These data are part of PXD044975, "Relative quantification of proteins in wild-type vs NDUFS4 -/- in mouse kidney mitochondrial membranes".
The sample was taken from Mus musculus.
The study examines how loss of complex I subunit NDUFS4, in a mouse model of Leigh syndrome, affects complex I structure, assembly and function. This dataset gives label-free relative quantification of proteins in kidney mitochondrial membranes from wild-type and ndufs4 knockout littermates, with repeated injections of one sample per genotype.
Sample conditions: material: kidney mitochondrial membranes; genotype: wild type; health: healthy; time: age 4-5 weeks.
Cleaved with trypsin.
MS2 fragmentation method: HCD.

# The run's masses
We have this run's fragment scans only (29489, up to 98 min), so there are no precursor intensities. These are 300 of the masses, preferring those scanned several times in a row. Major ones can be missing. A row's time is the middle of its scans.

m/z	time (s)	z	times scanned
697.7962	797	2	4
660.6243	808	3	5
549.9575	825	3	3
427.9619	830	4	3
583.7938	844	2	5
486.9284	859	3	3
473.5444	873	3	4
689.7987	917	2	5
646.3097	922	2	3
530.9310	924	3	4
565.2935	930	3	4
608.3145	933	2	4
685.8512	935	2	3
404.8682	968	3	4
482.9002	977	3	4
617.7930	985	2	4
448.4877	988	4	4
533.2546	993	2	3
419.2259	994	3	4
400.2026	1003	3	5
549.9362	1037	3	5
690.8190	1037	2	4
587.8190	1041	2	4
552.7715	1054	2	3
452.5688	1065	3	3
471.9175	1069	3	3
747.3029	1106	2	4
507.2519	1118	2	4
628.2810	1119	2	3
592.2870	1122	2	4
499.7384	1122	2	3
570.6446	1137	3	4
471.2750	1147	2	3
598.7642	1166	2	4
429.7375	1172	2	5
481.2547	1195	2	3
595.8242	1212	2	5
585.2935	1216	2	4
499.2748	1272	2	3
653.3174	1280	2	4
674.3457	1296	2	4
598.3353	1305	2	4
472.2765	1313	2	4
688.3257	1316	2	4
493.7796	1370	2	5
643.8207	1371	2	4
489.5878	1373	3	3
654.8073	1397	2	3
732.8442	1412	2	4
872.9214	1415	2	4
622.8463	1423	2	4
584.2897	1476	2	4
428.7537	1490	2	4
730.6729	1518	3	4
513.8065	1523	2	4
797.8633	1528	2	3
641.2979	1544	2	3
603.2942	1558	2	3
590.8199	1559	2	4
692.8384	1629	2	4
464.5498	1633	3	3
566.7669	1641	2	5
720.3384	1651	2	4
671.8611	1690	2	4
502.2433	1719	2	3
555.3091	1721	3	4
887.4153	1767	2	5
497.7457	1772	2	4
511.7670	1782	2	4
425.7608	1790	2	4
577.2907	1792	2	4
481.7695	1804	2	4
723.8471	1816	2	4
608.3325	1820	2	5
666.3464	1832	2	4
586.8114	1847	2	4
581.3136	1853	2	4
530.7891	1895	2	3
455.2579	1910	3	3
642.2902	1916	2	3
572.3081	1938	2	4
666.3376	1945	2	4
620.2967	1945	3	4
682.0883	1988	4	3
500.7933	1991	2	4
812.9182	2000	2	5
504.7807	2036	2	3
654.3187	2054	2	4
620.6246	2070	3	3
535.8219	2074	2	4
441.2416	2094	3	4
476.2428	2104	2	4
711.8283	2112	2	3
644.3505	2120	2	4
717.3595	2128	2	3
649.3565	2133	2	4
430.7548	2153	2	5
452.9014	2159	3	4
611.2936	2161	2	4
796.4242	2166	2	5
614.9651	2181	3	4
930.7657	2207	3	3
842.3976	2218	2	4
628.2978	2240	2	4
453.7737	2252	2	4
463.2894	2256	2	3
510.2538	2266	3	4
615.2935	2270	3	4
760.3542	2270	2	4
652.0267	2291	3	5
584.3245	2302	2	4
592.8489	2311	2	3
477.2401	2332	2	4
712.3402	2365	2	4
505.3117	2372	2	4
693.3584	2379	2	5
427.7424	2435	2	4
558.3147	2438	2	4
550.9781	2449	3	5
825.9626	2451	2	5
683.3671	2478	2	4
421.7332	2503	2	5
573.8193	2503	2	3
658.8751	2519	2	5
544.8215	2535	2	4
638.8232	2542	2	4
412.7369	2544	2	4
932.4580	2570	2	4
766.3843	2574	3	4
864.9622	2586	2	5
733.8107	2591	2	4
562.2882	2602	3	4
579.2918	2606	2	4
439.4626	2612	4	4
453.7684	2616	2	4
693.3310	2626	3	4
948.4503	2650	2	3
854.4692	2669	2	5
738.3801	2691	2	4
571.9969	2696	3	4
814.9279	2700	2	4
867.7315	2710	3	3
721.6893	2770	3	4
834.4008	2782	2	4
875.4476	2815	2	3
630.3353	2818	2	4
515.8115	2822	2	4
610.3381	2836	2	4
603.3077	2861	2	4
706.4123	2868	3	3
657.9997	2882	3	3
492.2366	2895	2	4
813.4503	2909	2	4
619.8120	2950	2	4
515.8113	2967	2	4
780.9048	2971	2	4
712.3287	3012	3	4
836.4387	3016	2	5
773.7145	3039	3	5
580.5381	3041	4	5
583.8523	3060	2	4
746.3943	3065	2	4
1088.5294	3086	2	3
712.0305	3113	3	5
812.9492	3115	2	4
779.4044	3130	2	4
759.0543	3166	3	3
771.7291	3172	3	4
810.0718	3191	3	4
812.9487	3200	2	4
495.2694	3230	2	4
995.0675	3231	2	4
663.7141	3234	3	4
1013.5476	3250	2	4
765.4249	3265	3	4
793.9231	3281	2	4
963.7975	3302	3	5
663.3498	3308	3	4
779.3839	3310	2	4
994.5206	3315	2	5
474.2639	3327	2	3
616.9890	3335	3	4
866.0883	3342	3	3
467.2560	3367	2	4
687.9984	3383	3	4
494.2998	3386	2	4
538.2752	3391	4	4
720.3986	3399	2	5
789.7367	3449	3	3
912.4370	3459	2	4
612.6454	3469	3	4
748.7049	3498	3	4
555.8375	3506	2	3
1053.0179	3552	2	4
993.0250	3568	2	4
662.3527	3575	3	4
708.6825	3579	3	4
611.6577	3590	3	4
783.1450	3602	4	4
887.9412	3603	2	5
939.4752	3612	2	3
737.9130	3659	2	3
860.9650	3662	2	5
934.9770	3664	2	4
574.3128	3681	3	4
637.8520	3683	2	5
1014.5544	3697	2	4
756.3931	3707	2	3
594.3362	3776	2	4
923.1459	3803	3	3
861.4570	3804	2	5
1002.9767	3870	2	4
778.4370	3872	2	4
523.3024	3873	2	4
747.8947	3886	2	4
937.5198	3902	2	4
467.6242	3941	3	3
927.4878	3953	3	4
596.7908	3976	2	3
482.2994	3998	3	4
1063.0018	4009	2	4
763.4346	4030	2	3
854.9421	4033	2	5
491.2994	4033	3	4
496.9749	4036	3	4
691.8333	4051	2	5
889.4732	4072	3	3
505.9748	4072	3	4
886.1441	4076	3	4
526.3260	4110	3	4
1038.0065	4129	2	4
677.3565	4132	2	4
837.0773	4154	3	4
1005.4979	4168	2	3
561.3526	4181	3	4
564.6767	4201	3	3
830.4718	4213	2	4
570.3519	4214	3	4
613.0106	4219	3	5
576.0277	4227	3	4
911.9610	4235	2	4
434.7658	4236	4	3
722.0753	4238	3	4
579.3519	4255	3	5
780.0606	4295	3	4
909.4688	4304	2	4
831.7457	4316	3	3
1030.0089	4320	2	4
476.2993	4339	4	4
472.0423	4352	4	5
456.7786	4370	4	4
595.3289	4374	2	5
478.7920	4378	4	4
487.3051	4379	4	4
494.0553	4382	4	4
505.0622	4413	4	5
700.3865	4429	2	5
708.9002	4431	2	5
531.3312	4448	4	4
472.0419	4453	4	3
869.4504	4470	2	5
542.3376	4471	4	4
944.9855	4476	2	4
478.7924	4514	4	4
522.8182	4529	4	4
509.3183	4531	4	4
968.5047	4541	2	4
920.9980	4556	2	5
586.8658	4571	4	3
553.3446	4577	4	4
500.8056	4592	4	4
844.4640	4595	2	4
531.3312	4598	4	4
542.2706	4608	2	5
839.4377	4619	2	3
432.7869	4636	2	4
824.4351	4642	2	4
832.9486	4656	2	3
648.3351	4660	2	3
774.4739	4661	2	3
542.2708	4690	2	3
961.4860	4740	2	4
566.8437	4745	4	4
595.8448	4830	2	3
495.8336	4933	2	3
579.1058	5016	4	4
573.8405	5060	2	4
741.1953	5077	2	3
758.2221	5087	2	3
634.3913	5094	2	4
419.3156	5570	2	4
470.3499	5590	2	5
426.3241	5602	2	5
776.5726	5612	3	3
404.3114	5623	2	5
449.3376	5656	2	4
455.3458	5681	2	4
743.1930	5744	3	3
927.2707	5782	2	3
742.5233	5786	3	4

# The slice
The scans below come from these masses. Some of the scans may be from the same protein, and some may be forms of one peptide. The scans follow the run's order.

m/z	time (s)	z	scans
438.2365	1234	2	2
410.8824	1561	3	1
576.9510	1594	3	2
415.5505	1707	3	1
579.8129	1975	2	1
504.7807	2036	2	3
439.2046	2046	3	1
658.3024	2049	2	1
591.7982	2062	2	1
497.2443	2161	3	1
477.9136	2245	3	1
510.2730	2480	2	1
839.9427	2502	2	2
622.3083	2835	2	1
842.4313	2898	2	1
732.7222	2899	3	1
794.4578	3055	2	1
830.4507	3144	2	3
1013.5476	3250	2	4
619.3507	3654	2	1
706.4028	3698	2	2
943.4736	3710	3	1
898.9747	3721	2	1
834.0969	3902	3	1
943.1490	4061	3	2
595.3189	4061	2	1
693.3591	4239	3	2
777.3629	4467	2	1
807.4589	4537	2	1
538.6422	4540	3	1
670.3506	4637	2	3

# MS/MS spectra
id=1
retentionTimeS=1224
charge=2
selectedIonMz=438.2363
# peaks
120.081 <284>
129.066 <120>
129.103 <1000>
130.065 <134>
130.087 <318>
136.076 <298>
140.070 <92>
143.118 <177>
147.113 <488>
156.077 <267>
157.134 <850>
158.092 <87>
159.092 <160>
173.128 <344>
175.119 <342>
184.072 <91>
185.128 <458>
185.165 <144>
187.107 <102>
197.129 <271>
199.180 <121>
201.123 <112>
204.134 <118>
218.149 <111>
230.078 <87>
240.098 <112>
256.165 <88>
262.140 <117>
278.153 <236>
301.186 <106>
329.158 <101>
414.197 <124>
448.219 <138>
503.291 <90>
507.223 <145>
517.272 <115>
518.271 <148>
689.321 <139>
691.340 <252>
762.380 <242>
Candidates:
#1 IAAINDMK | very strong
Source protein: Mitochondrial pyruvate carrier 1 (Mpc1, P63030)
Interpreted peaks:
* 129.103 = y1-H2O
* 130.087 = y1-NH3
* 147.113 = y1
* 157.134 = a2
* 185.128 = b2
* 256.165 = b3
* 278.153 = y2
* 414.197 = internal AIND
* 507.223 = y4
* 691.340 = y6
* 762.380 = y7

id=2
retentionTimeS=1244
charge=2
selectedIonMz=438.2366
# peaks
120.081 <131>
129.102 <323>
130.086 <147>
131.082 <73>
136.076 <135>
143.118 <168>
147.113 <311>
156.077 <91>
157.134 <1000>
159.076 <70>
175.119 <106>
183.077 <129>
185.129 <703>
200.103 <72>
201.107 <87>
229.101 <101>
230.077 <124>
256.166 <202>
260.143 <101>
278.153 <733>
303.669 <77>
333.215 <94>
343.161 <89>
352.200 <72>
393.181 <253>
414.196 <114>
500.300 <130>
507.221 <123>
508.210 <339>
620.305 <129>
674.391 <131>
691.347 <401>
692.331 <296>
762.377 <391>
Same precursor as scan 1 and at about the same time. Shared peaks include that scan's b2, b3, y1, y2, y4, y6 and y7.
Candidates:
#1 IAAINDMK | very strong
Source protein: Mitochondrial pyruvate carrier 1 (Mpc1, P63030)
Interpreted peaks:
* 129.102 = y1-H2O
* 130.086 = y1-NH3
* 147.113 = y1
* 157.134 = a2
* 185.129 = b2
* 230.077 = internal ND
* 256.166 = b3
* 260.143 = y2-H2O
* 278.153 = y2
* 343.161 = internal IND
* 393.181 = y3
* 414.196 = internal AIND
* 507.221 = y4
* 620.305 = y5
* 691.347 = y6
* 762.377 = y7

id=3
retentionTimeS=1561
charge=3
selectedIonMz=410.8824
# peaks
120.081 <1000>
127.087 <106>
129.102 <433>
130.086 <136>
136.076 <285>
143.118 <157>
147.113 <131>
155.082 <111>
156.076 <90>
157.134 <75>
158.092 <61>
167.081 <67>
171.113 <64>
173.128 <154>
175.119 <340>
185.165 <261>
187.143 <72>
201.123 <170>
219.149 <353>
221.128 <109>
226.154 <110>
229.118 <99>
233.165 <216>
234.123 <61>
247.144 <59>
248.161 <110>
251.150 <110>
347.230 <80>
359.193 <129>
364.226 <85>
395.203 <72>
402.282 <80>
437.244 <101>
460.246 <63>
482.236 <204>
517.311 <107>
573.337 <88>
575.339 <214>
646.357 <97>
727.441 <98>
Candidates:
#1 EDIGGLEDVKR | strong
Source protein: Transitional endoplasmic reticulum ATPase (Vcp, Q01853)
Interpreted peaks:
* 158.092 = y1-NH3
* 175.119 = y1
* 402.282 = y3
* 437.244 = y8²⁺
* 517.311 = y4
* 646.357 = y5

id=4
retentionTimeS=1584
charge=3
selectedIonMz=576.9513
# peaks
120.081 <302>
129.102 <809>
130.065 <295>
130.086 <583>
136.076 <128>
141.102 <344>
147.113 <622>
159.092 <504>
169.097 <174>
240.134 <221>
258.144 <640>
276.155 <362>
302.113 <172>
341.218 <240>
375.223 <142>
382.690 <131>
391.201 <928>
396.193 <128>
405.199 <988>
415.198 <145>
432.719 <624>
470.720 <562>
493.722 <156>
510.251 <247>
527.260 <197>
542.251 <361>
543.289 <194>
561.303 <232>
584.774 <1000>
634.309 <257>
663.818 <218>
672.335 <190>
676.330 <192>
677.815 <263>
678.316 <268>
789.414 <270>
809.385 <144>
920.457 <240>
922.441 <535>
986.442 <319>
Candidates:
#1 RKEEEHMIDWVEK | very strong
Source protein: ATP synthase peripheral stalk subunit b, mitochondrial (Atp5pb, Q9CQQ7)
Interpreted peaks:
* 129.102 = y1-H2O
* 130.086 = y1-NH3
* 147.113 = y1
* 159.092 = imm W
* 258.144 = y2-H2O
* 276.155 = y2
* 302.113 = internal DW
* 375.223 = y3
* 396.193 = b6-H2O²⁺
* 405.199 = b6²⁺
* 415.198 = internal IDW
* 470.720 = b7²⁺
* 527.260 = b8²⁺
* 543.289 = b4
* 561.303 = y4
* 584.774 = b9²⁺
* 672.335 = b5
* 676.330 = y5
* 677.815 = b10²⁺
* 678.316 = b10²⁺ iso1
* 789.414 = y6
* 809.385 = b6
* 920.457 = y7

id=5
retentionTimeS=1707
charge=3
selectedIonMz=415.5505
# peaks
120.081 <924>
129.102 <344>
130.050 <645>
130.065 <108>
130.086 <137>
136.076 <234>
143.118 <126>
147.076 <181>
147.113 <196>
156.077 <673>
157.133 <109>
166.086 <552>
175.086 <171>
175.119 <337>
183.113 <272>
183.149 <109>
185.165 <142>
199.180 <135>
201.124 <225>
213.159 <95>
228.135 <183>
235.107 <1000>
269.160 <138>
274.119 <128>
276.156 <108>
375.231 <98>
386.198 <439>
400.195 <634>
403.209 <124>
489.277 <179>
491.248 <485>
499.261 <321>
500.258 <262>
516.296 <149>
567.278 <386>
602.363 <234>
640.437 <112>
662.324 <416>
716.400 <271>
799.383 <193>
Candidates:
#1 NRLDYHISVQ | very strong
Source protein: ATP synthase peripheral stalk subunit b, mitochondrial (Atp5pb, Q9CQQ7)
Interpreted peaks:
* 130.050 = y1-NH3
* 136.076 = imm Y
* 147.076 = y1
* 228.135 = y2-H2O
* 400.195 = b6²⁺
* 491.248 = b8-H2O²⁺
* 499.261 = b4
* 500.258 = b8²⁺
* 662.324 = b5
* 799.383 = b6

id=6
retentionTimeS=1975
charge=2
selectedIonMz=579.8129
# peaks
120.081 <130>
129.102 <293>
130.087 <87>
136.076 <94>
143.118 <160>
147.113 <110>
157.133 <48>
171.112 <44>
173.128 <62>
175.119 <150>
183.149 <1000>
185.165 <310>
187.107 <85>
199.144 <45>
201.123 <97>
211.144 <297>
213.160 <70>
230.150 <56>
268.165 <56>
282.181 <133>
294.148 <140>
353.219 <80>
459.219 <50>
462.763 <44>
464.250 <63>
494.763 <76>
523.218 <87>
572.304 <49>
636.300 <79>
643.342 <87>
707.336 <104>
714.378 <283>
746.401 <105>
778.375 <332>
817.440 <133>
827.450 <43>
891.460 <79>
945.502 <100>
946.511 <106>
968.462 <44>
Candidates:
#1 GLPIAAINDM(ox)K | very strong
Source protein: Mitochondrial pyruvate carrier 1 (Mpc1, P63030)
Interpreted peaks:
* 129.102 = y1-H2O
* 130.087 = y1-NH3
* 143.118 = a2
* 147.113 = y1
* 171.112 = b2
* 230.150 = y2-CH4SO
* 268.165 = b3
* 282.181 = internal PIA
* 294.148 = y2
* 353.219 = internal PIAA
* 459.219 = y4-CH4SO
* 462.763 = y9-CH4SO²⁺
* 494.763 = y9²⁺
* 523.218 = y4
* 572.304 = y5-CH4SO
* 636.300 = y5
* 643.342 = y6-CH4SO
* 707.336 = y6
* 714.378 = y7-CH4SO
* 778.375 = y7
* 891.460 = y8

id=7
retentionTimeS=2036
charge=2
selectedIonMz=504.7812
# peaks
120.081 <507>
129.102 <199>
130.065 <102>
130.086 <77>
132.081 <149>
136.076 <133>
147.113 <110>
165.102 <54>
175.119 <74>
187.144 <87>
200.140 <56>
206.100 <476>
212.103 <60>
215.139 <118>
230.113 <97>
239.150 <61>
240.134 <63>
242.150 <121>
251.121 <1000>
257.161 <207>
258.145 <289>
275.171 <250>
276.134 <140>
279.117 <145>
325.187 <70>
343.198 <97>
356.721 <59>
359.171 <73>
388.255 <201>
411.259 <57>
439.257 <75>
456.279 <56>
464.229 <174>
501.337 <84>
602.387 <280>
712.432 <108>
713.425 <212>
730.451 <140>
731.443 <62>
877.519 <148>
Candidates:
#1 MFQTLIQK | very strong
Source protein: ATP synthase F(0) complex subunit j, mitochondrial (Atp5mj, P56379)
Interpreted peaks:
* 120.081 = imm F
* 129.102 = y1-H2O
* 130.086 = y1-NH3
* 147.113 = y1
* 187.144 = internal TL-CO
* 212.103 = internal QT-H2O
* 215.139 = internal TL
* 230.113 = internal QT
* 242.150 = internal IQ
* 251.121 = a2
* 257.161 = y2-H2O
* 258.145 = y2-NH3
* 275.171 = y2
* 276.134 = internal FQ
* 279.117 = b2
* 325.187 = internal QTL-H2O
* 343.198 = internal QTL
* 356.721 = y6-H2O²⁺
* 388.255 = y3
* 439.257 = y7²⁺
* 456.279 = internal QTLI
* 501.337 = y4
* 602.387 = y5
* 712.432 = y6-H2O
* 713.425 = y6-NH3
* 730.451 = y6
* 877.519 = y7

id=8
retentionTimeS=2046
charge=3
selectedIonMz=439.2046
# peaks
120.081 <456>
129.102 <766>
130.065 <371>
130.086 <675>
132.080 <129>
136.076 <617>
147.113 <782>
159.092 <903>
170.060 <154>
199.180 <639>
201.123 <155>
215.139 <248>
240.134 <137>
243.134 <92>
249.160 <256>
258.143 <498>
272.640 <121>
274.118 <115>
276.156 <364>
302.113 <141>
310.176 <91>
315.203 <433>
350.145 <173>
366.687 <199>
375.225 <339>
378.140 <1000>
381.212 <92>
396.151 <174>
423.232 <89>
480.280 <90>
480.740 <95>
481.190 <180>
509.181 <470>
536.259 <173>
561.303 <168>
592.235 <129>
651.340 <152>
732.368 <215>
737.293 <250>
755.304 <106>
Compared with scan 4, the neutral mass is about 413.24 Da lighter. Recurring here: that scan's y1, y2, y3 and y4. Moved by the same mass: that scan's b6 to 396.151 (b3 here).
Candidates:
#1 EEHMIDWVEK | very strong
Source protein: ATP synthase peripheral stalk subunit b, mitochondrial (Atp5pb, Q9CQQ7)
Interpreted peaks:
* 129.102 = y1-H2O
* 130.086 = y1-NH3
* 147.113 = y1
* 159.092 = imm W
* 258.143 = y2-H2O
* 272.640 = y4-NH3²⁺
* 274.118 = internal DW-CO
* 276.156 = y2
* 302.113 = internal DW
* 375.225 = y3
* 378.140 = b3-H2O
* 396.151 = b3
* 509.181 = b4-H2O
* 561.303 = y4
* 737.293 = b6-H2O
* 755.304 = b6

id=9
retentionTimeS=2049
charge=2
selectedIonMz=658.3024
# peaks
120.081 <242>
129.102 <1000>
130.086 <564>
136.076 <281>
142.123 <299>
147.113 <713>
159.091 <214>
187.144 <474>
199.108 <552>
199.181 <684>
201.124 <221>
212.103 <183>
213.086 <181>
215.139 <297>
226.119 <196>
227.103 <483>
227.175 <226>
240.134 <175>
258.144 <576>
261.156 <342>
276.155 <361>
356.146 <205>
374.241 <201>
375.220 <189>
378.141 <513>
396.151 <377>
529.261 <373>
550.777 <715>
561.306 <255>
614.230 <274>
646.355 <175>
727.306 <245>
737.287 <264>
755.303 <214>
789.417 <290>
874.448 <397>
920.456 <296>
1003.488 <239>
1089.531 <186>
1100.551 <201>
The same neutral mass as scan 8, in a different charge state and at about the same time. Recurring here: scan 8's b3, b6, y1, y2, y3 and y4.
Candidates:
#1 EEHMIDWVEK | very strong
Source protein: ATP synthase peripheral stalk subunit b, mitochondrial (Atp5pb, Q9CQQ7)
Interpreted peaks:
* 129.102 = y1-H2O
* 130.086 = y1-NH3
* 147.113 = y1
* 159.091 = imm W
* 258.144 = y2-H2O
* 276.155 = y2
* 375.220 = y3
* 378.141 = b3-H2O
* 396.151 = b3
* 529.261 = y8²⁺
* 561.306 = y4
* 727.306 = a6
* 737.287 = b6-H2O
* 755.303 = b6
* 789.417 = y6
* 920.456 = y7

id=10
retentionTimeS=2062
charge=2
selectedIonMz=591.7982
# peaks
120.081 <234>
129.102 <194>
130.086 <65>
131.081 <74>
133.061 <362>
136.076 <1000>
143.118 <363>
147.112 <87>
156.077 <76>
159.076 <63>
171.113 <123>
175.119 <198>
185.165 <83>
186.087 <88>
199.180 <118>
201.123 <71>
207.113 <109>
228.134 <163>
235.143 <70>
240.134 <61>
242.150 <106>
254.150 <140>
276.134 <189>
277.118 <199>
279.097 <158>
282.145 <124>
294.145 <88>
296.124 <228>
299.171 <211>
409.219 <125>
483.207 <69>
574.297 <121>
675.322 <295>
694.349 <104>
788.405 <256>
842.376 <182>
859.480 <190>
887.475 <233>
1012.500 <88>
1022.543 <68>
Candidates:
#1 GLGLSNTMYAR | weak
Source protein: Complex I assembly factor ACAD9, mitochondrial (Acad9, Q8JZN5), if the peptide is right
Interpreted peaks:
* 136.076 = imm Y
* 143.118 = a2
* 171.113 = b2
* 175.119 = y1
* 228.134 = b3
* 409.219 = y3
* 842.376 = y7

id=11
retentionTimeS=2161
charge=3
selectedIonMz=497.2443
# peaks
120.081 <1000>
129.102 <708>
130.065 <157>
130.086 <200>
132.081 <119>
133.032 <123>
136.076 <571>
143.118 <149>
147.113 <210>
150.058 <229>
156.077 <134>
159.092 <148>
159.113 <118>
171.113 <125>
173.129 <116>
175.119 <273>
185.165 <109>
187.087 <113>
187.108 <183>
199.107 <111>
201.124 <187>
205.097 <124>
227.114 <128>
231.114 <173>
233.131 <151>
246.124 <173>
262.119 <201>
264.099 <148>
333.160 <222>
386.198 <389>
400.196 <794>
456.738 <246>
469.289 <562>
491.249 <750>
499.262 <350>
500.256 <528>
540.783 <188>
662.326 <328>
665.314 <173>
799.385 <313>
Relative to scan 5, this peptide measures about 245.08 Da heavier. The peaks in common include that scan's b4, b5, b6, b6²⁺ and b8²⁺.
Candidates:
#1 NRLDYHISVQNM | very strong
Source protein: ATP synthase peripheral stalk subunit b, mitochondrial (Atp5pb, Q9CQQ7)
Interpreted peaks:
* 136.076 = imm Y
* 150.058 = y1
* 159.113 = internal SV-CO
* 173.129 = internal IS-CO
* 187.108 = internal SV
* 201.124 = internal IS
* 264.099 = y2
* 400.196 = b6²⁺
* 456.738 = b7²⁺
* 499.262 = b4
* 500.256 = b8²⁺
* 540.783 = b9-H2O²⁺
* 662.326 = b5
* 799.385 = b6

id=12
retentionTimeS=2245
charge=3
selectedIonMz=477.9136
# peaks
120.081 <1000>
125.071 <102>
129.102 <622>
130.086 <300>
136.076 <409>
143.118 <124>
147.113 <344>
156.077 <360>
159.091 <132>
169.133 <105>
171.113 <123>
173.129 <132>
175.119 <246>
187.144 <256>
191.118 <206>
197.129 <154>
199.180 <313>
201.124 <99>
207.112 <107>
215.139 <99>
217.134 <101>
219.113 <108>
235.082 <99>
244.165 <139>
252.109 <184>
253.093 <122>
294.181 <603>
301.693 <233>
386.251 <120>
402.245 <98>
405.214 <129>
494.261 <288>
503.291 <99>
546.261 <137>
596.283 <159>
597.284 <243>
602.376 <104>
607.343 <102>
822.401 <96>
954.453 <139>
Candidates:
#1 ILNHDMTLAEFK | very strong
Source protein: Heme A synthase COX15 (Cox15, Q8BJ03)
Interpreted peaks:
* 120.081 = imm F
* 129.102 = y1-H2O
* 130.086 = y1-NH3
* 147.113 = y1
* 187.144 = internal TL-CO
* 197.129 = internal TL-H2O
* 199.180 = a2
* 215.139 = internal TL
* 252.109 = internal NH
* 253.093 = internal HD
* 294.181 = y2
* 405.214 = y3-H2O
* 494.261 = y4
* 546.261 = y9²⁺
* 607.343 = y5
* 822.401 = y7-NH3
* 954.453 = y8

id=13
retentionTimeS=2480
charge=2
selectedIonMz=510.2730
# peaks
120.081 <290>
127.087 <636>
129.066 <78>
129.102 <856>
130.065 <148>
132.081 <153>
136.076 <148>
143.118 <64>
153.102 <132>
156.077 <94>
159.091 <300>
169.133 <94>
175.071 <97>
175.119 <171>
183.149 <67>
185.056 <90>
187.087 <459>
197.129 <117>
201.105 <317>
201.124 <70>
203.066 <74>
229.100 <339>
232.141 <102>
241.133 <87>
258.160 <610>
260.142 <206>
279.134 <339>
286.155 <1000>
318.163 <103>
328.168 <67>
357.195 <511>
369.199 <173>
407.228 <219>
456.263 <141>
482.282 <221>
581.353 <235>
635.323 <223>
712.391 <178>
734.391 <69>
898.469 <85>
Candidates:
#1 VWVPMKPY | very strong
Source protein: ATP synthase F(0) complex subunit j, mitochondrial (Atp5mj, P56379)
Interpreted peaks:
* 136.076 = imm Y
* 159.091 = imm W
* 258.160 = a2
* 279.134 = y2
* 286.155 = b2
* 318.163 = y5²⁺
* 328.168 = internal VPM
* 357.195 = internal PMK
* 407.228 = y3
* 456.263 = internal VPMK
* 635.323 = y5
* 734.391 = y6

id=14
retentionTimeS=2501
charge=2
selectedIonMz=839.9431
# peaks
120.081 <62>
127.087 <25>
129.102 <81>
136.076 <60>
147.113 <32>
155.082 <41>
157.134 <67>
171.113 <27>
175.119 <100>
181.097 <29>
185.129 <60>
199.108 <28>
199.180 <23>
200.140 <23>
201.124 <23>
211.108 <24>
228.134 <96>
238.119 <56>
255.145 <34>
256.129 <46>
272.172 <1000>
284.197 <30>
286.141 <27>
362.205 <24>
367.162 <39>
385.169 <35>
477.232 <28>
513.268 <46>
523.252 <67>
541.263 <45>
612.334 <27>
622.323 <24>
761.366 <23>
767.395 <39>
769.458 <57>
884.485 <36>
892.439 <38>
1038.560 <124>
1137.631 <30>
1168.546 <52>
Candidates:
#1 AIVQVFEGTSGIDSQK | moderate
Source protein: V-type proton ATPase subunit B, kidney isoform (Atp6v1b1, Q91YH6), if the peptide is right
Interpreted peaks:
* 120.081 = imm F
* 129.102 = y1-H2O
* 147.113 = y1
* 157.134 = a2
* 185.129 = b2
* 284.197 = b3
* 362.205 = y3
* 477.232 = y4
* 892.439 = y9
* 1168.546 = y11

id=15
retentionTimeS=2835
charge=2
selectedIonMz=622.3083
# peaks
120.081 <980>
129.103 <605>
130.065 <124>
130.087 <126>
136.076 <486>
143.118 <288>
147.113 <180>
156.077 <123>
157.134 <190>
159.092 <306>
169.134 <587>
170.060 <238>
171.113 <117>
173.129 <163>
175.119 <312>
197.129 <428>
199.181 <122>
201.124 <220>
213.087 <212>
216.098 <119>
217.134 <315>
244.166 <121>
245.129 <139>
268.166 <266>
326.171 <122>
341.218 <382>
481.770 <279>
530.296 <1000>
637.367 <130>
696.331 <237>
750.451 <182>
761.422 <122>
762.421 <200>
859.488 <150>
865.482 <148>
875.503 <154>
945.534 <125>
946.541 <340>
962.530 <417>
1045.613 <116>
Candidates:
#1 GVFPFPEVSQH | very weak
Source protein: Complex I assembly factor ACAD9, mitochondrial (Acad9, Q8JZN5), if the peptide is right
Interpreted peaks:
* 120.081 = imm F
* 129.103 = a2
* 156.077 = y1
* 696.331 = y6

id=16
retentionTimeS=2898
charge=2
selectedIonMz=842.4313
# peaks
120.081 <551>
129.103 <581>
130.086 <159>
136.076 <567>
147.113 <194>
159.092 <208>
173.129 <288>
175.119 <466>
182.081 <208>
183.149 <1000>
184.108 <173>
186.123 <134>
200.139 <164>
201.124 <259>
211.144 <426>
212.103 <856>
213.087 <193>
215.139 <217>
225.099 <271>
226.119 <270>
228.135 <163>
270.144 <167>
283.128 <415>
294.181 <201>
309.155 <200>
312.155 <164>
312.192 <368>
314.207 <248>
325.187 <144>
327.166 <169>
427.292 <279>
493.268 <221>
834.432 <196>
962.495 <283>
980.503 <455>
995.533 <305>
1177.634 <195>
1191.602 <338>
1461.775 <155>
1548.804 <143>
Candidates:
#1 TPAPSPQTSLPNPITY | strong
Source protein: NADH dehydrogenase [ubiquinone] 1 beta subcomplex subunit 10 (Ndufb10, Q9DCS9)
Interpreted peaks:
* 136.076 = imm Y
* 182.081 = y1
* 270.144 = b3
* 283.128 = y2
* 294.181 = internal PIT-H2O
* 309.155 = internal PNP
* 312.192 = internal PIT
* 325.187 = internal LPN
* 327.166 = internal PQT
* 493.268 = y4
* 962.495 = b10-H2O
* 980.503 = b10
* 1191.602 = b12

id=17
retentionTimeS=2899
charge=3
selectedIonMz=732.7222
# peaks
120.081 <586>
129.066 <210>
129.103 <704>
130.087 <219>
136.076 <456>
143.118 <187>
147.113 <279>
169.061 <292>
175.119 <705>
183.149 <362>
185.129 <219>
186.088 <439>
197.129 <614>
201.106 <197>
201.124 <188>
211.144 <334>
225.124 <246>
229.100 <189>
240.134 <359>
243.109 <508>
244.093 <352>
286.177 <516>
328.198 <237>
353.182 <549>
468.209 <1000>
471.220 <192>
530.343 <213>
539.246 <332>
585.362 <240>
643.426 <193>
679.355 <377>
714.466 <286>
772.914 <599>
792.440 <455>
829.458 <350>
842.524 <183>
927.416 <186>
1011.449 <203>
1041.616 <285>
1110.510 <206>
Candidates:
#1 (pyro)-QIQDAIDMEKAQQALVQKR | very strong
Source protein: ATP synthase peripheral stalk subunit b, mitochondrial (Atp5pb, Q9CQQ7)
Interpreted peaks:
* 175.119 = y1
* 185.129 = internal AI
* 197.129 = a2
* 225.124 = b2
* 244.093 = internal QD
* 328.198 = internal KAQ
* 353.182 = b3
* 468.209 = b4
* 530.343 = y4
* 539.246 = b5
* 585.362 = y10²⁺
* 643.426 = y5
* 714.466 = y6
* 772.914 = y13²⁺
* 829.458 = y14²⁺
* 842.524 = y7
* 1041.616 = y9

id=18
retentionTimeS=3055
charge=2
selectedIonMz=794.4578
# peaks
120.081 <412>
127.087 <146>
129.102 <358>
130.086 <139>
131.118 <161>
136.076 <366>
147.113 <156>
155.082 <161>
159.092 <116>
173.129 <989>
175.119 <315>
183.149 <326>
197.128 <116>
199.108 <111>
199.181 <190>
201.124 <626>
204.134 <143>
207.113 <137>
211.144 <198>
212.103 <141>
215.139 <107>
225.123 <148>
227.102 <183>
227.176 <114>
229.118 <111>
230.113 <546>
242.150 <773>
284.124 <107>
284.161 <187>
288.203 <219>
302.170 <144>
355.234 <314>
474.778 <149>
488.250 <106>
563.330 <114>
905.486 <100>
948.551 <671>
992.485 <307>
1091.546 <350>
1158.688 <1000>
Candidates:
#1 SITQPLPSSYLIIR | strong
Source protein: Oxysterol-binding protein-related protein 8 (Osbpl8, B9EJ86)
Interpreted peaks:
* 136.076 = imm Y
* 173.129 = a2
* 175.119 = y1
* 183.149 = internal PL-CO
* 197.128 = internal IT-H2O
* 199.181 = internal LI-CO
* 201.124 = b2
* 211.144 = internal PL
* 212.103 = internal TQ-H2O
* 215.139 = internal IT
* 227.176 = internal LI
* 230.113 = internal TQ
* 284.161 = b3-H2O
* 288.203 = y2
* 302.170 = b3
* 474.778 = y8²⁺
* 948.551 = y8
* 1158.688 = y10

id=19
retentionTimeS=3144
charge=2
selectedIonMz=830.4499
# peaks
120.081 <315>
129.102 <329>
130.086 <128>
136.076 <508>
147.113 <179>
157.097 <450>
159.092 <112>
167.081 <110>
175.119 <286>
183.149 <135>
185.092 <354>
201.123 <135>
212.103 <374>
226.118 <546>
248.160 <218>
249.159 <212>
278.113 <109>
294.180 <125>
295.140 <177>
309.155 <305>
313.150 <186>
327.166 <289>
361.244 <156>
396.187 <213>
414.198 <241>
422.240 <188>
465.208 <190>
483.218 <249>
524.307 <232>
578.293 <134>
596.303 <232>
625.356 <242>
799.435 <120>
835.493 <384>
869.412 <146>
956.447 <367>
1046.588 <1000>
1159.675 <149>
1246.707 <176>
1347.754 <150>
Candidates:
#1 SPQTSLPNPITYLTK | very strong
Source protein: NADH dehydrogenase [ubiquinone] 1 beta subcomplex subunit 10 (Ndufb10, Q9DCS9)
Interpreted peaks:
* 129.102 = y1-H2O
* 130.086 = y1-NH3
* 136.076 = imm Y
* 147.113 = y1
* 157.097 = a2
* 167.081 = b2-H2O
* 185.092 = b2
* 201.123 = internal SL
* 212.103 = internal PN
* 226.118 = internal PQ
* 248.160 = y2
* 295.140 = b3-H2O
* 309.155 = internal PNP
* 313.150 = b3
* 327.166 = internal PQT
* 361.244 = y3
* 396.187 = b4-H2O
* 414.198 = b4
* 422.240 = internal LPNP
* 483.218 = b5-H2O
* 524.307 = y4
* 596.303 = b6-H2O
* 625.356 = y5
* 835.493 = y7
* 1046.588 = y9
* 1159.675 = y10
* 1246.707 = y11
* 1347.754 = y12

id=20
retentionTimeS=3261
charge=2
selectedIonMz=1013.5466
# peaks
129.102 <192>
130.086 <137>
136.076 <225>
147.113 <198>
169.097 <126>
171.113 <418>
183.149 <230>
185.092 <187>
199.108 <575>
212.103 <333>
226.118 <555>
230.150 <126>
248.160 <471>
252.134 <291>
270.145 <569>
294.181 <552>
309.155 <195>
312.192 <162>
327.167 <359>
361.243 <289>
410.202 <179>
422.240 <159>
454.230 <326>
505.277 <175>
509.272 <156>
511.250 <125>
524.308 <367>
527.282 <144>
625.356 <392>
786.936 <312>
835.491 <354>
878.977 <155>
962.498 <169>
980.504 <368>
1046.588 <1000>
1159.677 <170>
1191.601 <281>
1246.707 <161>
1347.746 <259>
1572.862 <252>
Compared with scan 16, this peptide measures about 342.23 Da heavier. Shared peaks include that scan's b3, b10 and b12. Shifted by that mass: that scan's y1 to 524.308 (y4 here), y2 to 625.356 (y5 here), y4 to 835.491 (y7 here).
Candidates:
#1 TPAPSPQTSLPNPITYLTK | very strong
Source protein: NADH dehydrogenase [ubiquinone] 1 beta subcomplex subunit 10 (Ndufb10, Q9DCS9)
Interpreted peaks:
* 129.102 = y1-H2O
* 130.086 = y1-NH3
* 136.076 = imm Y
* 147.113 = y1
* 169.097 = internal PA
* 171.113 = a2
* 185.092 = internal PS
* 199.108 = b2
* 212.103 = internal PN
* 226.118 = internal PQ
* 230.150 = y2-H2O
* 248.160 = y2
* 252.134 = b3-H2O
* 270.145 = b3
* 294.181 = internal PIT-H2O
* 309.155 = internal PNP
* 312.192 = internal PIT
* 327.167 = internal PQT
* 361.243 = y3
* 410.202 = internal PSPQ
* 422.240 = internal LPNP
* 454.230 = b5
* 511.250 = internal PSPQT
* 524.308 = y4
* 527.282 = internal PQTSL
* 625.356 = y5
* 786.936 = y14²⁺
* 835.491 = y7
* 878.977 = y16²⁺
* 962.498 = b10-H2O
* 980.504 = b10
* 1046.588 = y9
* 1159.677 = y10
* 1191.601 = b12
* 1246.707 = y11
* 1347.746 = y12
* 1572.862 = y14

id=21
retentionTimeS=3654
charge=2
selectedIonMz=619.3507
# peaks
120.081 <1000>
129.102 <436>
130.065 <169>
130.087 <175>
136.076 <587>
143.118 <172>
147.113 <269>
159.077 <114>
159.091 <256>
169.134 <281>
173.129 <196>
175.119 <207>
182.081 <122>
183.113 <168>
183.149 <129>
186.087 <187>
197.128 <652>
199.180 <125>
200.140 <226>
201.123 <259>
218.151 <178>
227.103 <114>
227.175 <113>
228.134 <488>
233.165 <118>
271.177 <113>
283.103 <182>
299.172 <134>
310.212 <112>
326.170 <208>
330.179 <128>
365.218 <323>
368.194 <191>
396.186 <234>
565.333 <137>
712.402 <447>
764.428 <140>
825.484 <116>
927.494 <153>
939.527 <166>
Candidates:
#1 GGLANIFTVFAK | very strong
Source protein: Complex I assembly factor ACAD9, mitochondrial (Acad9, Q8JZN5)
Interpreted peaks:
* 120.081 = imm F
* 129.102 = y1-H2O
* 130.087 = y1-NH3
* 147.113 = y1
* 186.087 = internal AN
* 200.140 = a3
* 201.123 = y2-NH3
* 218.151 = y2
* 228.134 = b3
* 271.177 = a4
* 299.172 = b4
* 365.218 = y3
* 396.186 = b5-NH3
* 565.333 = y5
* 712.402 = y6
* 825.484 = y7
* 939.527 = y8

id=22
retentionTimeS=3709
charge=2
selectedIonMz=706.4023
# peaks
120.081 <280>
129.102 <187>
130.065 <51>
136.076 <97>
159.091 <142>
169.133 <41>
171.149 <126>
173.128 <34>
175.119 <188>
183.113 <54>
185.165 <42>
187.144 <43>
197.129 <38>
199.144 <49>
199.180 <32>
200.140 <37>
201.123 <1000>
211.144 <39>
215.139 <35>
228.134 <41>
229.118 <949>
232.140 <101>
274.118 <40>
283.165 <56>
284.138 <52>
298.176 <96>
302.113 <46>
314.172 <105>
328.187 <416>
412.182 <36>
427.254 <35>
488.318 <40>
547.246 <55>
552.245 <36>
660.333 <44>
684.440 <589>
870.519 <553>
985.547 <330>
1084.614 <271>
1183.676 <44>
Candidates:
#1 DLVVDWPVTLVR | very strong
Source protein: NADH dehydrogenase [ubiquinone] 1 beta subcomplex subunit 10 (Ndufb10, Q9DCS9)
Interpreted peaks:
* 159.091 = imm W
* 169.133 = internal PV-CO
* 171.149 = internal VV-CO
* 175.119 = y1
* 187.144 = internal TL-CO
* 197.129 = internal PV
* 199.144 = internal VV
* 201.123 = a2
* 215.139 = internal TL
* 229.118 = b2
* 274.118 = internal DW-CO
* 284.138 = internal WP
* 298.176 = internal PVT
* 302.113 = internal DW
* 314.172 = internal VVD
* 328.187 = b3
* 427.254 = b4
* 488.318 = y4
* 684.440 = y6
* 870.519 = y7
* 985.547 = y8
* 1084.614 = y9
* 1183.676 = y10

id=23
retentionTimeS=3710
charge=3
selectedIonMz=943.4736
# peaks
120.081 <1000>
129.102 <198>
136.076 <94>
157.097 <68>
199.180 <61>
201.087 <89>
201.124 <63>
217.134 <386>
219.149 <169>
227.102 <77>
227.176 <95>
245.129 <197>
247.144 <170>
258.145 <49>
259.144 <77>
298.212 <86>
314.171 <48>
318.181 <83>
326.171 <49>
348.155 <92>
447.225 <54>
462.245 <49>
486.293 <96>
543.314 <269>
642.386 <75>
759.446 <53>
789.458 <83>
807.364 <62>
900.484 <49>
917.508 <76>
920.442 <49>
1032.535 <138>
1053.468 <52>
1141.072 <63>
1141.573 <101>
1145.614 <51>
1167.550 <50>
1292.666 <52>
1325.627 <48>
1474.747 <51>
Candidates:
#1 GVFPFPEVSQHELSEIN(deam)QFVGPLEK | strong
Source protein: Complex I assembly factor ACAD9, mitochondrial (Acad9, Q8JZN5)
Interpreted peaks:
* 120.081 = imm F
* 129.102 = a2
* 157.097 = b2
* 201.124 = internal LS
* 217.134 = internal FP-CO
* 219.149 = internal VF-CO
* 227.102 = internal PE
* 245.129 = internal FP
* 247.144 = internal VF
* 258.145 = y2-H2O
* 326.171 = internal PEV
* 486.293 = y4
* 543.314 = y5
* 642.386 = y6
* 789.458 = y7
* 900.484 = y8-NH3
* 917.508 = y8
* 1032.535 = y9
* 1141.072 = y20²⁺
* 1141.573 = y20²⁺ iso1
* 1145.614 = y10

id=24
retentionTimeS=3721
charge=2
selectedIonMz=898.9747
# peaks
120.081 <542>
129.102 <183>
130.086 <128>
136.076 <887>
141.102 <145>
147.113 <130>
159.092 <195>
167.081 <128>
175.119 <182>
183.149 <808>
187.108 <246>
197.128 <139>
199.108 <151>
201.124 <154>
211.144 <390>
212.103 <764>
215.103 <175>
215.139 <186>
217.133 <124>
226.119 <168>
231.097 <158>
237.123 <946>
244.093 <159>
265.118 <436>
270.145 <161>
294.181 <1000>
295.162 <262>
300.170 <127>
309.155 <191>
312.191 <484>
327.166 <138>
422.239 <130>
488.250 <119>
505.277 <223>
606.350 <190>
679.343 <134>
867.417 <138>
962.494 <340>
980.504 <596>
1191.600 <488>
Relative to scan 16, the neutral mass is about 113.09 Da heavier. The peaks in common include scan 16's b3, b10 and b12. Shifted by that mass: that scan's y1 to 295.162 (y2 here), y4 to 606.350 (y5 here).
Candidates:
#1 TPAPSPQTSLPNPITYL | strong
Source protein: NADH dehydrogenase [ubiquinone] 1 beta subcomplex subunit 10 (Ndufb10, Q9DCS9)
Interpreted peaks:
* 136.076 = imm Y
* 199.108 = b2
* 270.145 = b3
* 294.181 = internal PIT-H2O
* 295.162 = y2
* 309.155 = internal PNP
* 312.191 = internal PIT
* 327.166 = internal PQT
* 422.239 = internal LPNP
* 606.350 = y5
* 679.343 = b7
* 867.417 = b9
* 962.494 = b10-H2O
* 980.504 = b10
* 1191.600 = b12

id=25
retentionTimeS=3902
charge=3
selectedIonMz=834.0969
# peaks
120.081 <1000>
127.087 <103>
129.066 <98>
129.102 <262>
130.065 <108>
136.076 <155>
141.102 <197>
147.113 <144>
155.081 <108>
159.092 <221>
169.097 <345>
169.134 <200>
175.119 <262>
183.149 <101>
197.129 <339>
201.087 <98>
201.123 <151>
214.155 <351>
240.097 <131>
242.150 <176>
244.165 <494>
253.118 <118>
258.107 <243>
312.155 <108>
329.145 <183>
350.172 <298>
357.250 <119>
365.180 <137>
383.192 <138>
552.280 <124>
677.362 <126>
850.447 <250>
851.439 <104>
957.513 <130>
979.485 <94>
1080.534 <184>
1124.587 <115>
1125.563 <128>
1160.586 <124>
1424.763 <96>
Candidates:
#1 DITHPIPDLTGFITEGQIYVDR | strong
Source protein: V-type proton ATPase subunit B, kidney isoform (Atp6v1b1, Q91YH6)
Interpreted peaks:
* 120.081 = imm F
* 136.076 = imm Y
* 175.119 = y1
* 201.123 = a2
* 312.155 = b3-H2O
* 552.280 = y4
* 677.362 = b6
* 850.447 = y7
* 979.485 = y8
* 1080.534 = y9
* 1160.586 = b11

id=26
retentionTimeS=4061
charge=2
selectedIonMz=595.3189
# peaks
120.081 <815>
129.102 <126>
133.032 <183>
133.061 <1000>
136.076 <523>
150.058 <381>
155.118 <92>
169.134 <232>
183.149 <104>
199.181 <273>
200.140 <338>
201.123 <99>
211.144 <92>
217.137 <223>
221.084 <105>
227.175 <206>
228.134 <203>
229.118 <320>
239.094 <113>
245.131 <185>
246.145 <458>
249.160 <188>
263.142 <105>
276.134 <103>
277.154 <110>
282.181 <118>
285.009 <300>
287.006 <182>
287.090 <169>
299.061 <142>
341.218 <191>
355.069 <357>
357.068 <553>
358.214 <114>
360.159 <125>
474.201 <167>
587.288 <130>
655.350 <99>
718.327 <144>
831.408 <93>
Candidates:
#1 LMGGLDMLILN | very strong
Source protein: 11-beta-hydroxysteroid dehydrogenase 1 (Hsd11b1, P50172)
Interpreted peaks:
* 133.061 = y1
* 217.137 = a2
* 228.134 = y2-H2O
* 229.118 = y2-NH3
* 245.131 = b2
* 246.145 = y2
* 341.218 = y3-H2O
* 358.214 = internal MLI
* 360.159 = internal LDM
* 587.288 = b6
* 718.327 = b7
* 831.408 = b8

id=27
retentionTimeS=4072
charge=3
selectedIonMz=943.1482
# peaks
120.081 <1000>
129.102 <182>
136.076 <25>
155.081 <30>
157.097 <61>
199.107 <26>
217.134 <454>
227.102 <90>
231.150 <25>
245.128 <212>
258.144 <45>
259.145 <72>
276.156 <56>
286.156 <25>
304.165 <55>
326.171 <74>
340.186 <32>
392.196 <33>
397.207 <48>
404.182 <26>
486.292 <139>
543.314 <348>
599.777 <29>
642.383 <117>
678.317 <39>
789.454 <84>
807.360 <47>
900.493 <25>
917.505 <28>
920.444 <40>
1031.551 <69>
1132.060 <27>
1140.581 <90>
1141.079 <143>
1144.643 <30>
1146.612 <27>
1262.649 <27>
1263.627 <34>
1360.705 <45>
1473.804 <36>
Against scan 23, this peptide measures about 0.98 Da lighter. Recurring here: that scan's b2, y4, y5, y6, y7 and y8. Moved by the same mass, divided by the ion's charge: that scan's y9 to 1031.551, y10 to 1144.643, y20²⁺ to 1140.581.
Candidates:
#1 GVFPFPEVSQHELSEINQFVGPLEK | very strong
Source protein: Complex I assembly factor ACAD9, mitochondrial (Acad9, Q8JZN5)
Interpreted peaks:
* 120.081 = imm F
* 129.102 = a2
* 155.081 = internal GP
* 157.097 = b2
* 199.107 = internal PE-CO
* 217.134 = internal FP-CO
* 227.102 = internal PE
* 245.128 = internal FP
* 258.144 = y2-H2O
* 276.156 = y2
* 286.156 = b3-H2O
* 304.165 = b3
* 326.171 = internal PEV
* 340.186 = internal PLE
* 392.196 = internal FPF
* 397.207 = internal GPLE
* 486.292 = y4
* 543.314 = y5
* 642.383 = y6
* 678.317 = internal PEVSQH
* 789.454 = y7
* 900.493 = y8-NH3
* 917.505 = y8
* 1031.551 = y9
* 1132.060 = y20-NH3²⁺
* 1140.581 = y20²⁺
* 1141.079 = y20²⁺ iso1
* 1144.643 = y10
* 1262.649 = y22²⁺
* 1360.705 = y12
* 1473.804 = y13

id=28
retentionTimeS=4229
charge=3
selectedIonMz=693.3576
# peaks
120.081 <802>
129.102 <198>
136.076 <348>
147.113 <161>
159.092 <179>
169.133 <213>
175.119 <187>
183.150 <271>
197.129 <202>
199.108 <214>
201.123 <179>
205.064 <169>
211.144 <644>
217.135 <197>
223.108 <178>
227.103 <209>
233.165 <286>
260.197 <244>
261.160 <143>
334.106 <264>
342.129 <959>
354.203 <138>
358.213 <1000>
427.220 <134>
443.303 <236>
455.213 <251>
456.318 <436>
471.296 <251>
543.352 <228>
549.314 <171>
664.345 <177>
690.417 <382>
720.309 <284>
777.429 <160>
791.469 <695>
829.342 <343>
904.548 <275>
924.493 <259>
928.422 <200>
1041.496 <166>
Candidates:
#1 M(ox)GESWIPEDLLTFSPVLK | very strong
Source protein: Heme A synthase COX15 (Cox15, Q8BJ03)
Interpreted peaks:
* 120.081 = imm F
* 129.102 = y1-H2O
* 147.113 = y1
* 159.092 = imm W
* 205.064 = b2
* 260.197 = y2
* 334.106 = b3
* 342.129 = internal PED
* 455.213 = internal IPED
* 456.318 = y4
* 543.352 = y5
* 690.417 = y6
* 720.309 = b6
* 791.469 = y7
* 904.548 = y8

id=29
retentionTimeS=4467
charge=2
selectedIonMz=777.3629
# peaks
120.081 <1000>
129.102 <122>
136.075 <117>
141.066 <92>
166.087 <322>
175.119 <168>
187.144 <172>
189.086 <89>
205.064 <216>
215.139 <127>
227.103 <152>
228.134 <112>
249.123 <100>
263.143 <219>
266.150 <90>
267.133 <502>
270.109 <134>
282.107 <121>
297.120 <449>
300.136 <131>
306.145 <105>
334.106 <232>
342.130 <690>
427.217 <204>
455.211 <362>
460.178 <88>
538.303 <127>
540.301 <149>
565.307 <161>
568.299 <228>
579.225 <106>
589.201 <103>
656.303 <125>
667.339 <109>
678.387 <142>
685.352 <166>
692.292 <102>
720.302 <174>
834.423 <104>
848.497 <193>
Against scan 28, the neutral mass is about 524.34 Da lighter. The peaks in common include scan 28's b2, b3 and b6. Moved by the same mass: that scan's y7 to 267.133 (y2 here).
Candidates:
#1 M(ox)GESWIPEDLLTF | moderate
Source protein: Heme A synthase COX15 (Cox15, Q8BJ03), if the peptide is right
Interpreted peaks:
* 120.081 = imm F
* 141.066 = b2-CH4SO
* 166.087 = y1
* 205.064 = b2
* 249.123 = y2-H2O
* 267.133 = y2
* 270.109 = b3-CH4SO
* 334.106 = b3
* 342.130 = internal PED
* 455.211 = internal IPED
* 568.299 = internal PEDLL
* 589.201 = b5-H2O
* 656.303 = b6-CH4SO
* 720.302 = b6
* 834.423 = y7

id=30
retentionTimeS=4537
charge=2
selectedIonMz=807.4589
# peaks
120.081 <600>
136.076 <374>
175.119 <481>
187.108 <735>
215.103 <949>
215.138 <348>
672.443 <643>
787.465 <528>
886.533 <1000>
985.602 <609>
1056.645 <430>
Candidates:
#1 DVLTEAVVDSILAIR | very strong
Source protein: T-complex protein 1 subunit zeta (Cct6a, P80317)
Interpreted peaks:
* 175.119 = y1
* 187.108 = a2
* 215.103 = b2
* 215.138 = internal LT
* 672.443 = y6
* 787.465 = y7
* 886.533 = y8
* 985.602 = y9
* 1056.645 = y10

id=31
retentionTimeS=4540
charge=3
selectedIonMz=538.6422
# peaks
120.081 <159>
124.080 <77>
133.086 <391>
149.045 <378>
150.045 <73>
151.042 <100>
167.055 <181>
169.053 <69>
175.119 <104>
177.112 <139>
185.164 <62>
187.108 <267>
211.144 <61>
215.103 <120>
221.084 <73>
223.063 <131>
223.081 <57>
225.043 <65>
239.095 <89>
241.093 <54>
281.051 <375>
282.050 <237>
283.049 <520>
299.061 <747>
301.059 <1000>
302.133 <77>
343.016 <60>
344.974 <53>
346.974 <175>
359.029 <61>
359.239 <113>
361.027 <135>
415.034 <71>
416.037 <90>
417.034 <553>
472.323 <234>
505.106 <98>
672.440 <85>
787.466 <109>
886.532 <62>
Same neutral mass as scan 30, at another charge and at about the same time. Recurring here: scan 30's b2, y1, y6, y7 and y8.
Candidates:
#1 DVLTEAVVDSILAIR | strong
Source protein: T-complex protein 1 subunit zeta (Cct6a, P80317)
Interpreted peaks:
* 175.119 = y1
* 187.108 = a2
* 215.103 = b2
* 359.239 = y3
* 472.323 = y4
* 672.440 = y6
* 787.466 = y7
* 886.532 = y8

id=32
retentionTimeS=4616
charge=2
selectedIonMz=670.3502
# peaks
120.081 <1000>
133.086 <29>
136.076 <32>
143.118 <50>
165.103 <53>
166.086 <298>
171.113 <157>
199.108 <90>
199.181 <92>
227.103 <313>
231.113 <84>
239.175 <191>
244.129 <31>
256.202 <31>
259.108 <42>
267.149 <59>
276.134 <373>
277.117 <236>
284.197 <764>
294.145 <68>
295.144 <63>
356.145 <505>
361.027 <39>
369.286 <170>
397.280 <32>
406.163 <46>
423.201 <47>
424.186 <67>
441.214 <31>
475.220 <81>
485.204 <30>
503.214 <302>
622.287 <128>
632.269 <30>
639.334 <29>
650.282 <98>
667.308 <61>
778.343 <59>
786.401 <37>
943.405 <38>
Candidates:
#1 LGLIPEEFFQF | very strong
Source protein: ATP synthase peripheral stalk subunit b, mitochondrial (Atp5pb, Q9CQQ7)
Interpreted peaks:
* 120.081 = imm F
* 143.118 = a2
* 166.086 = y1
* 171.113 = b2
* 199.108 = internal PE-CO
* 227.103 = internal PE
* 256.202 = a3
* 267.149 = internal FF-CO
* 276.134 = y2-H2O
* 277.117 = y2-NH3
* 284.197 = b3
* 294.145 = y2
* 295.144 = internal FF
* 356.145 = internal PEE
* 369.286 = a4
* 397.280 = b4
* 406.163 = internal EEF
* 423.201 = y3-H2O
* 424.186 = y3-NH3
* 441.214 = y3
* 503.214 = internal PEEF
* 650.282 = internal PEEFF
* 778.343 = internal PEEFFQ

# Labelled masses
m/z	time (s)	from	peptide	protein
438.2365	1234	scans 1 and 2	IAAINDMK	Mpc1
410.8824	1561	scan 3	EDIGGLEDVKR	Vcp
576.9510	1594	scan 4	RKEEEHMIDWVEK	Atp5pb
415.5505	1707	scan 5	NRLDYHISVQ	Atp5pb
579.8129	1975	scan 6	GLPIAAINDM(ox)K	Mpc1
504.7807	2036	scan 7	MFQTLIQK	Atp5mj
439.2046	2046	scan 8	EEHMIDWVEK	Atp5pb
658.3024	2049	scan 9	EEHMIDWVEK	Atp5pb
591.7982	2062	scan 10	GLGLSNTMYAR (uncertain)	Acad9, if the peptide is right
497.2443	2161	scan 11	NRLDYHISVQNM	Atp5pb
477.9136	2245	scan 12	ILNHDMTLAEFK	Cox15
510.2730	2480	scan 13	VWVPMKPY	Atp5mj
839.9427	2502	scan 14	AIVQVFEGTSGIDSQK (uncertain)	Atp6v1b1, if the peptide is right
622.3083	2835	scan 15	GVFPFPEVSQH (only a guess)	Acad9, if the peptide is right
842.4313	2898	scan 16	TPAPSPQTSLPNPITY	Ndufb10
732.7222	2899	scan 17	(pyro)-QIQDAIDMEKAQQALVQKR	Atp5pb
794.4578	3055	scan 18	SITQPLPSSYLIIR	Osbpl8
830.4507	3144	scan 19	SPQTSLPNPITYLTK	Ndufb10
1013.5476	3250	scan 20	TPAPSPQTSLPNPITYLTK	Ndufb10
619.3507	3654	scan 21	GGLANIFTVFAK	Acad9
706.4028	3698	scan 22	DLVVDWPVTLVR	Ndufb10
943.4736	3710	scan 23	GVFPFPEVSQHELSEIN(deam)QFVGPLEK	Acad9
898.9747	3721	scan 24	TPAPSPQTSLPNPITYL	Ndufb10
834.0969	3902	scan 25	DITHPIPDLTGFITEGQIYVDR	Atp6v1b1
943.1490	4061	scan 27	GVFPFPEVSQHELSEINQFVGPLEK	Acad9
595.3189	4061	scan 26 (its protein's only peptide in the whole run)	LMGGLDMLILN	Hsd11b1 (rests on one peptide)
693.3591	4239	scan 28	M(ox)GESWIPEDLLTFSPVLK	Cox15
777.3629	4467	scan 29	M(ox)GESWIPEDLLTF (uncertain)	Cox15, if the peptide is right
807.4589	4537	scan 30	DVLTEAVVDSILAIR	Cct6a
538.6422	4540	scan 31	DVLTEAVVDSILAIR	Cct6a
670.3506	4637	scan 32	LGLIPEEFFQF	Atp5pb

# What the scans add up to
- Scans 1, 2 and 6: 2 peptides of Mitochondrial pyruvate carrier 1 (Mpc1, P63030). These scans cover residues 35-45 of its 109 residues.
- Scans 4, 5, 8, 9, 11, 17 and 32: 6 peptides of ATP synthase peripheral stalk subunit b, mitochondrial (Atp5pb, Q9CQQ7). These scans cover residues 56-66, 145-163, 195-206 and 209-221 of its 256 residues.
- Scans 7 and 13: 2 peptides of ATP synthase F(0) complex subunit j, mitochondrial (Atp5mj, P56379). These scans cover residues 1-16 of its 58 residues.
- Scans 12 and 28: 2 peptides of Heme A synthase COX15 (Cox15, Q8BJ03). These scans cover residues 135-146 and 299-316 of its 413 residues. Scan 29 may belong here too.
- Scans 16, 19, 20, 22 and 24: 5 peptides of NADH dehydrogenase [ubiquinone] 1 beta subcomplex subunit 10 (Ndufb10, Q9DCS9). These scans cover residues 17-35 and 38-49 of its 176 residues.
- Scans 21, 23 and 27: 2 peptides of Complex I assembly factor ACAD9, mitochondrial (Acad9, Q8JZN5). These scans cover residues 56-80 and 221-232 of its 625 residues. Scans 10 and 15 may belong here too.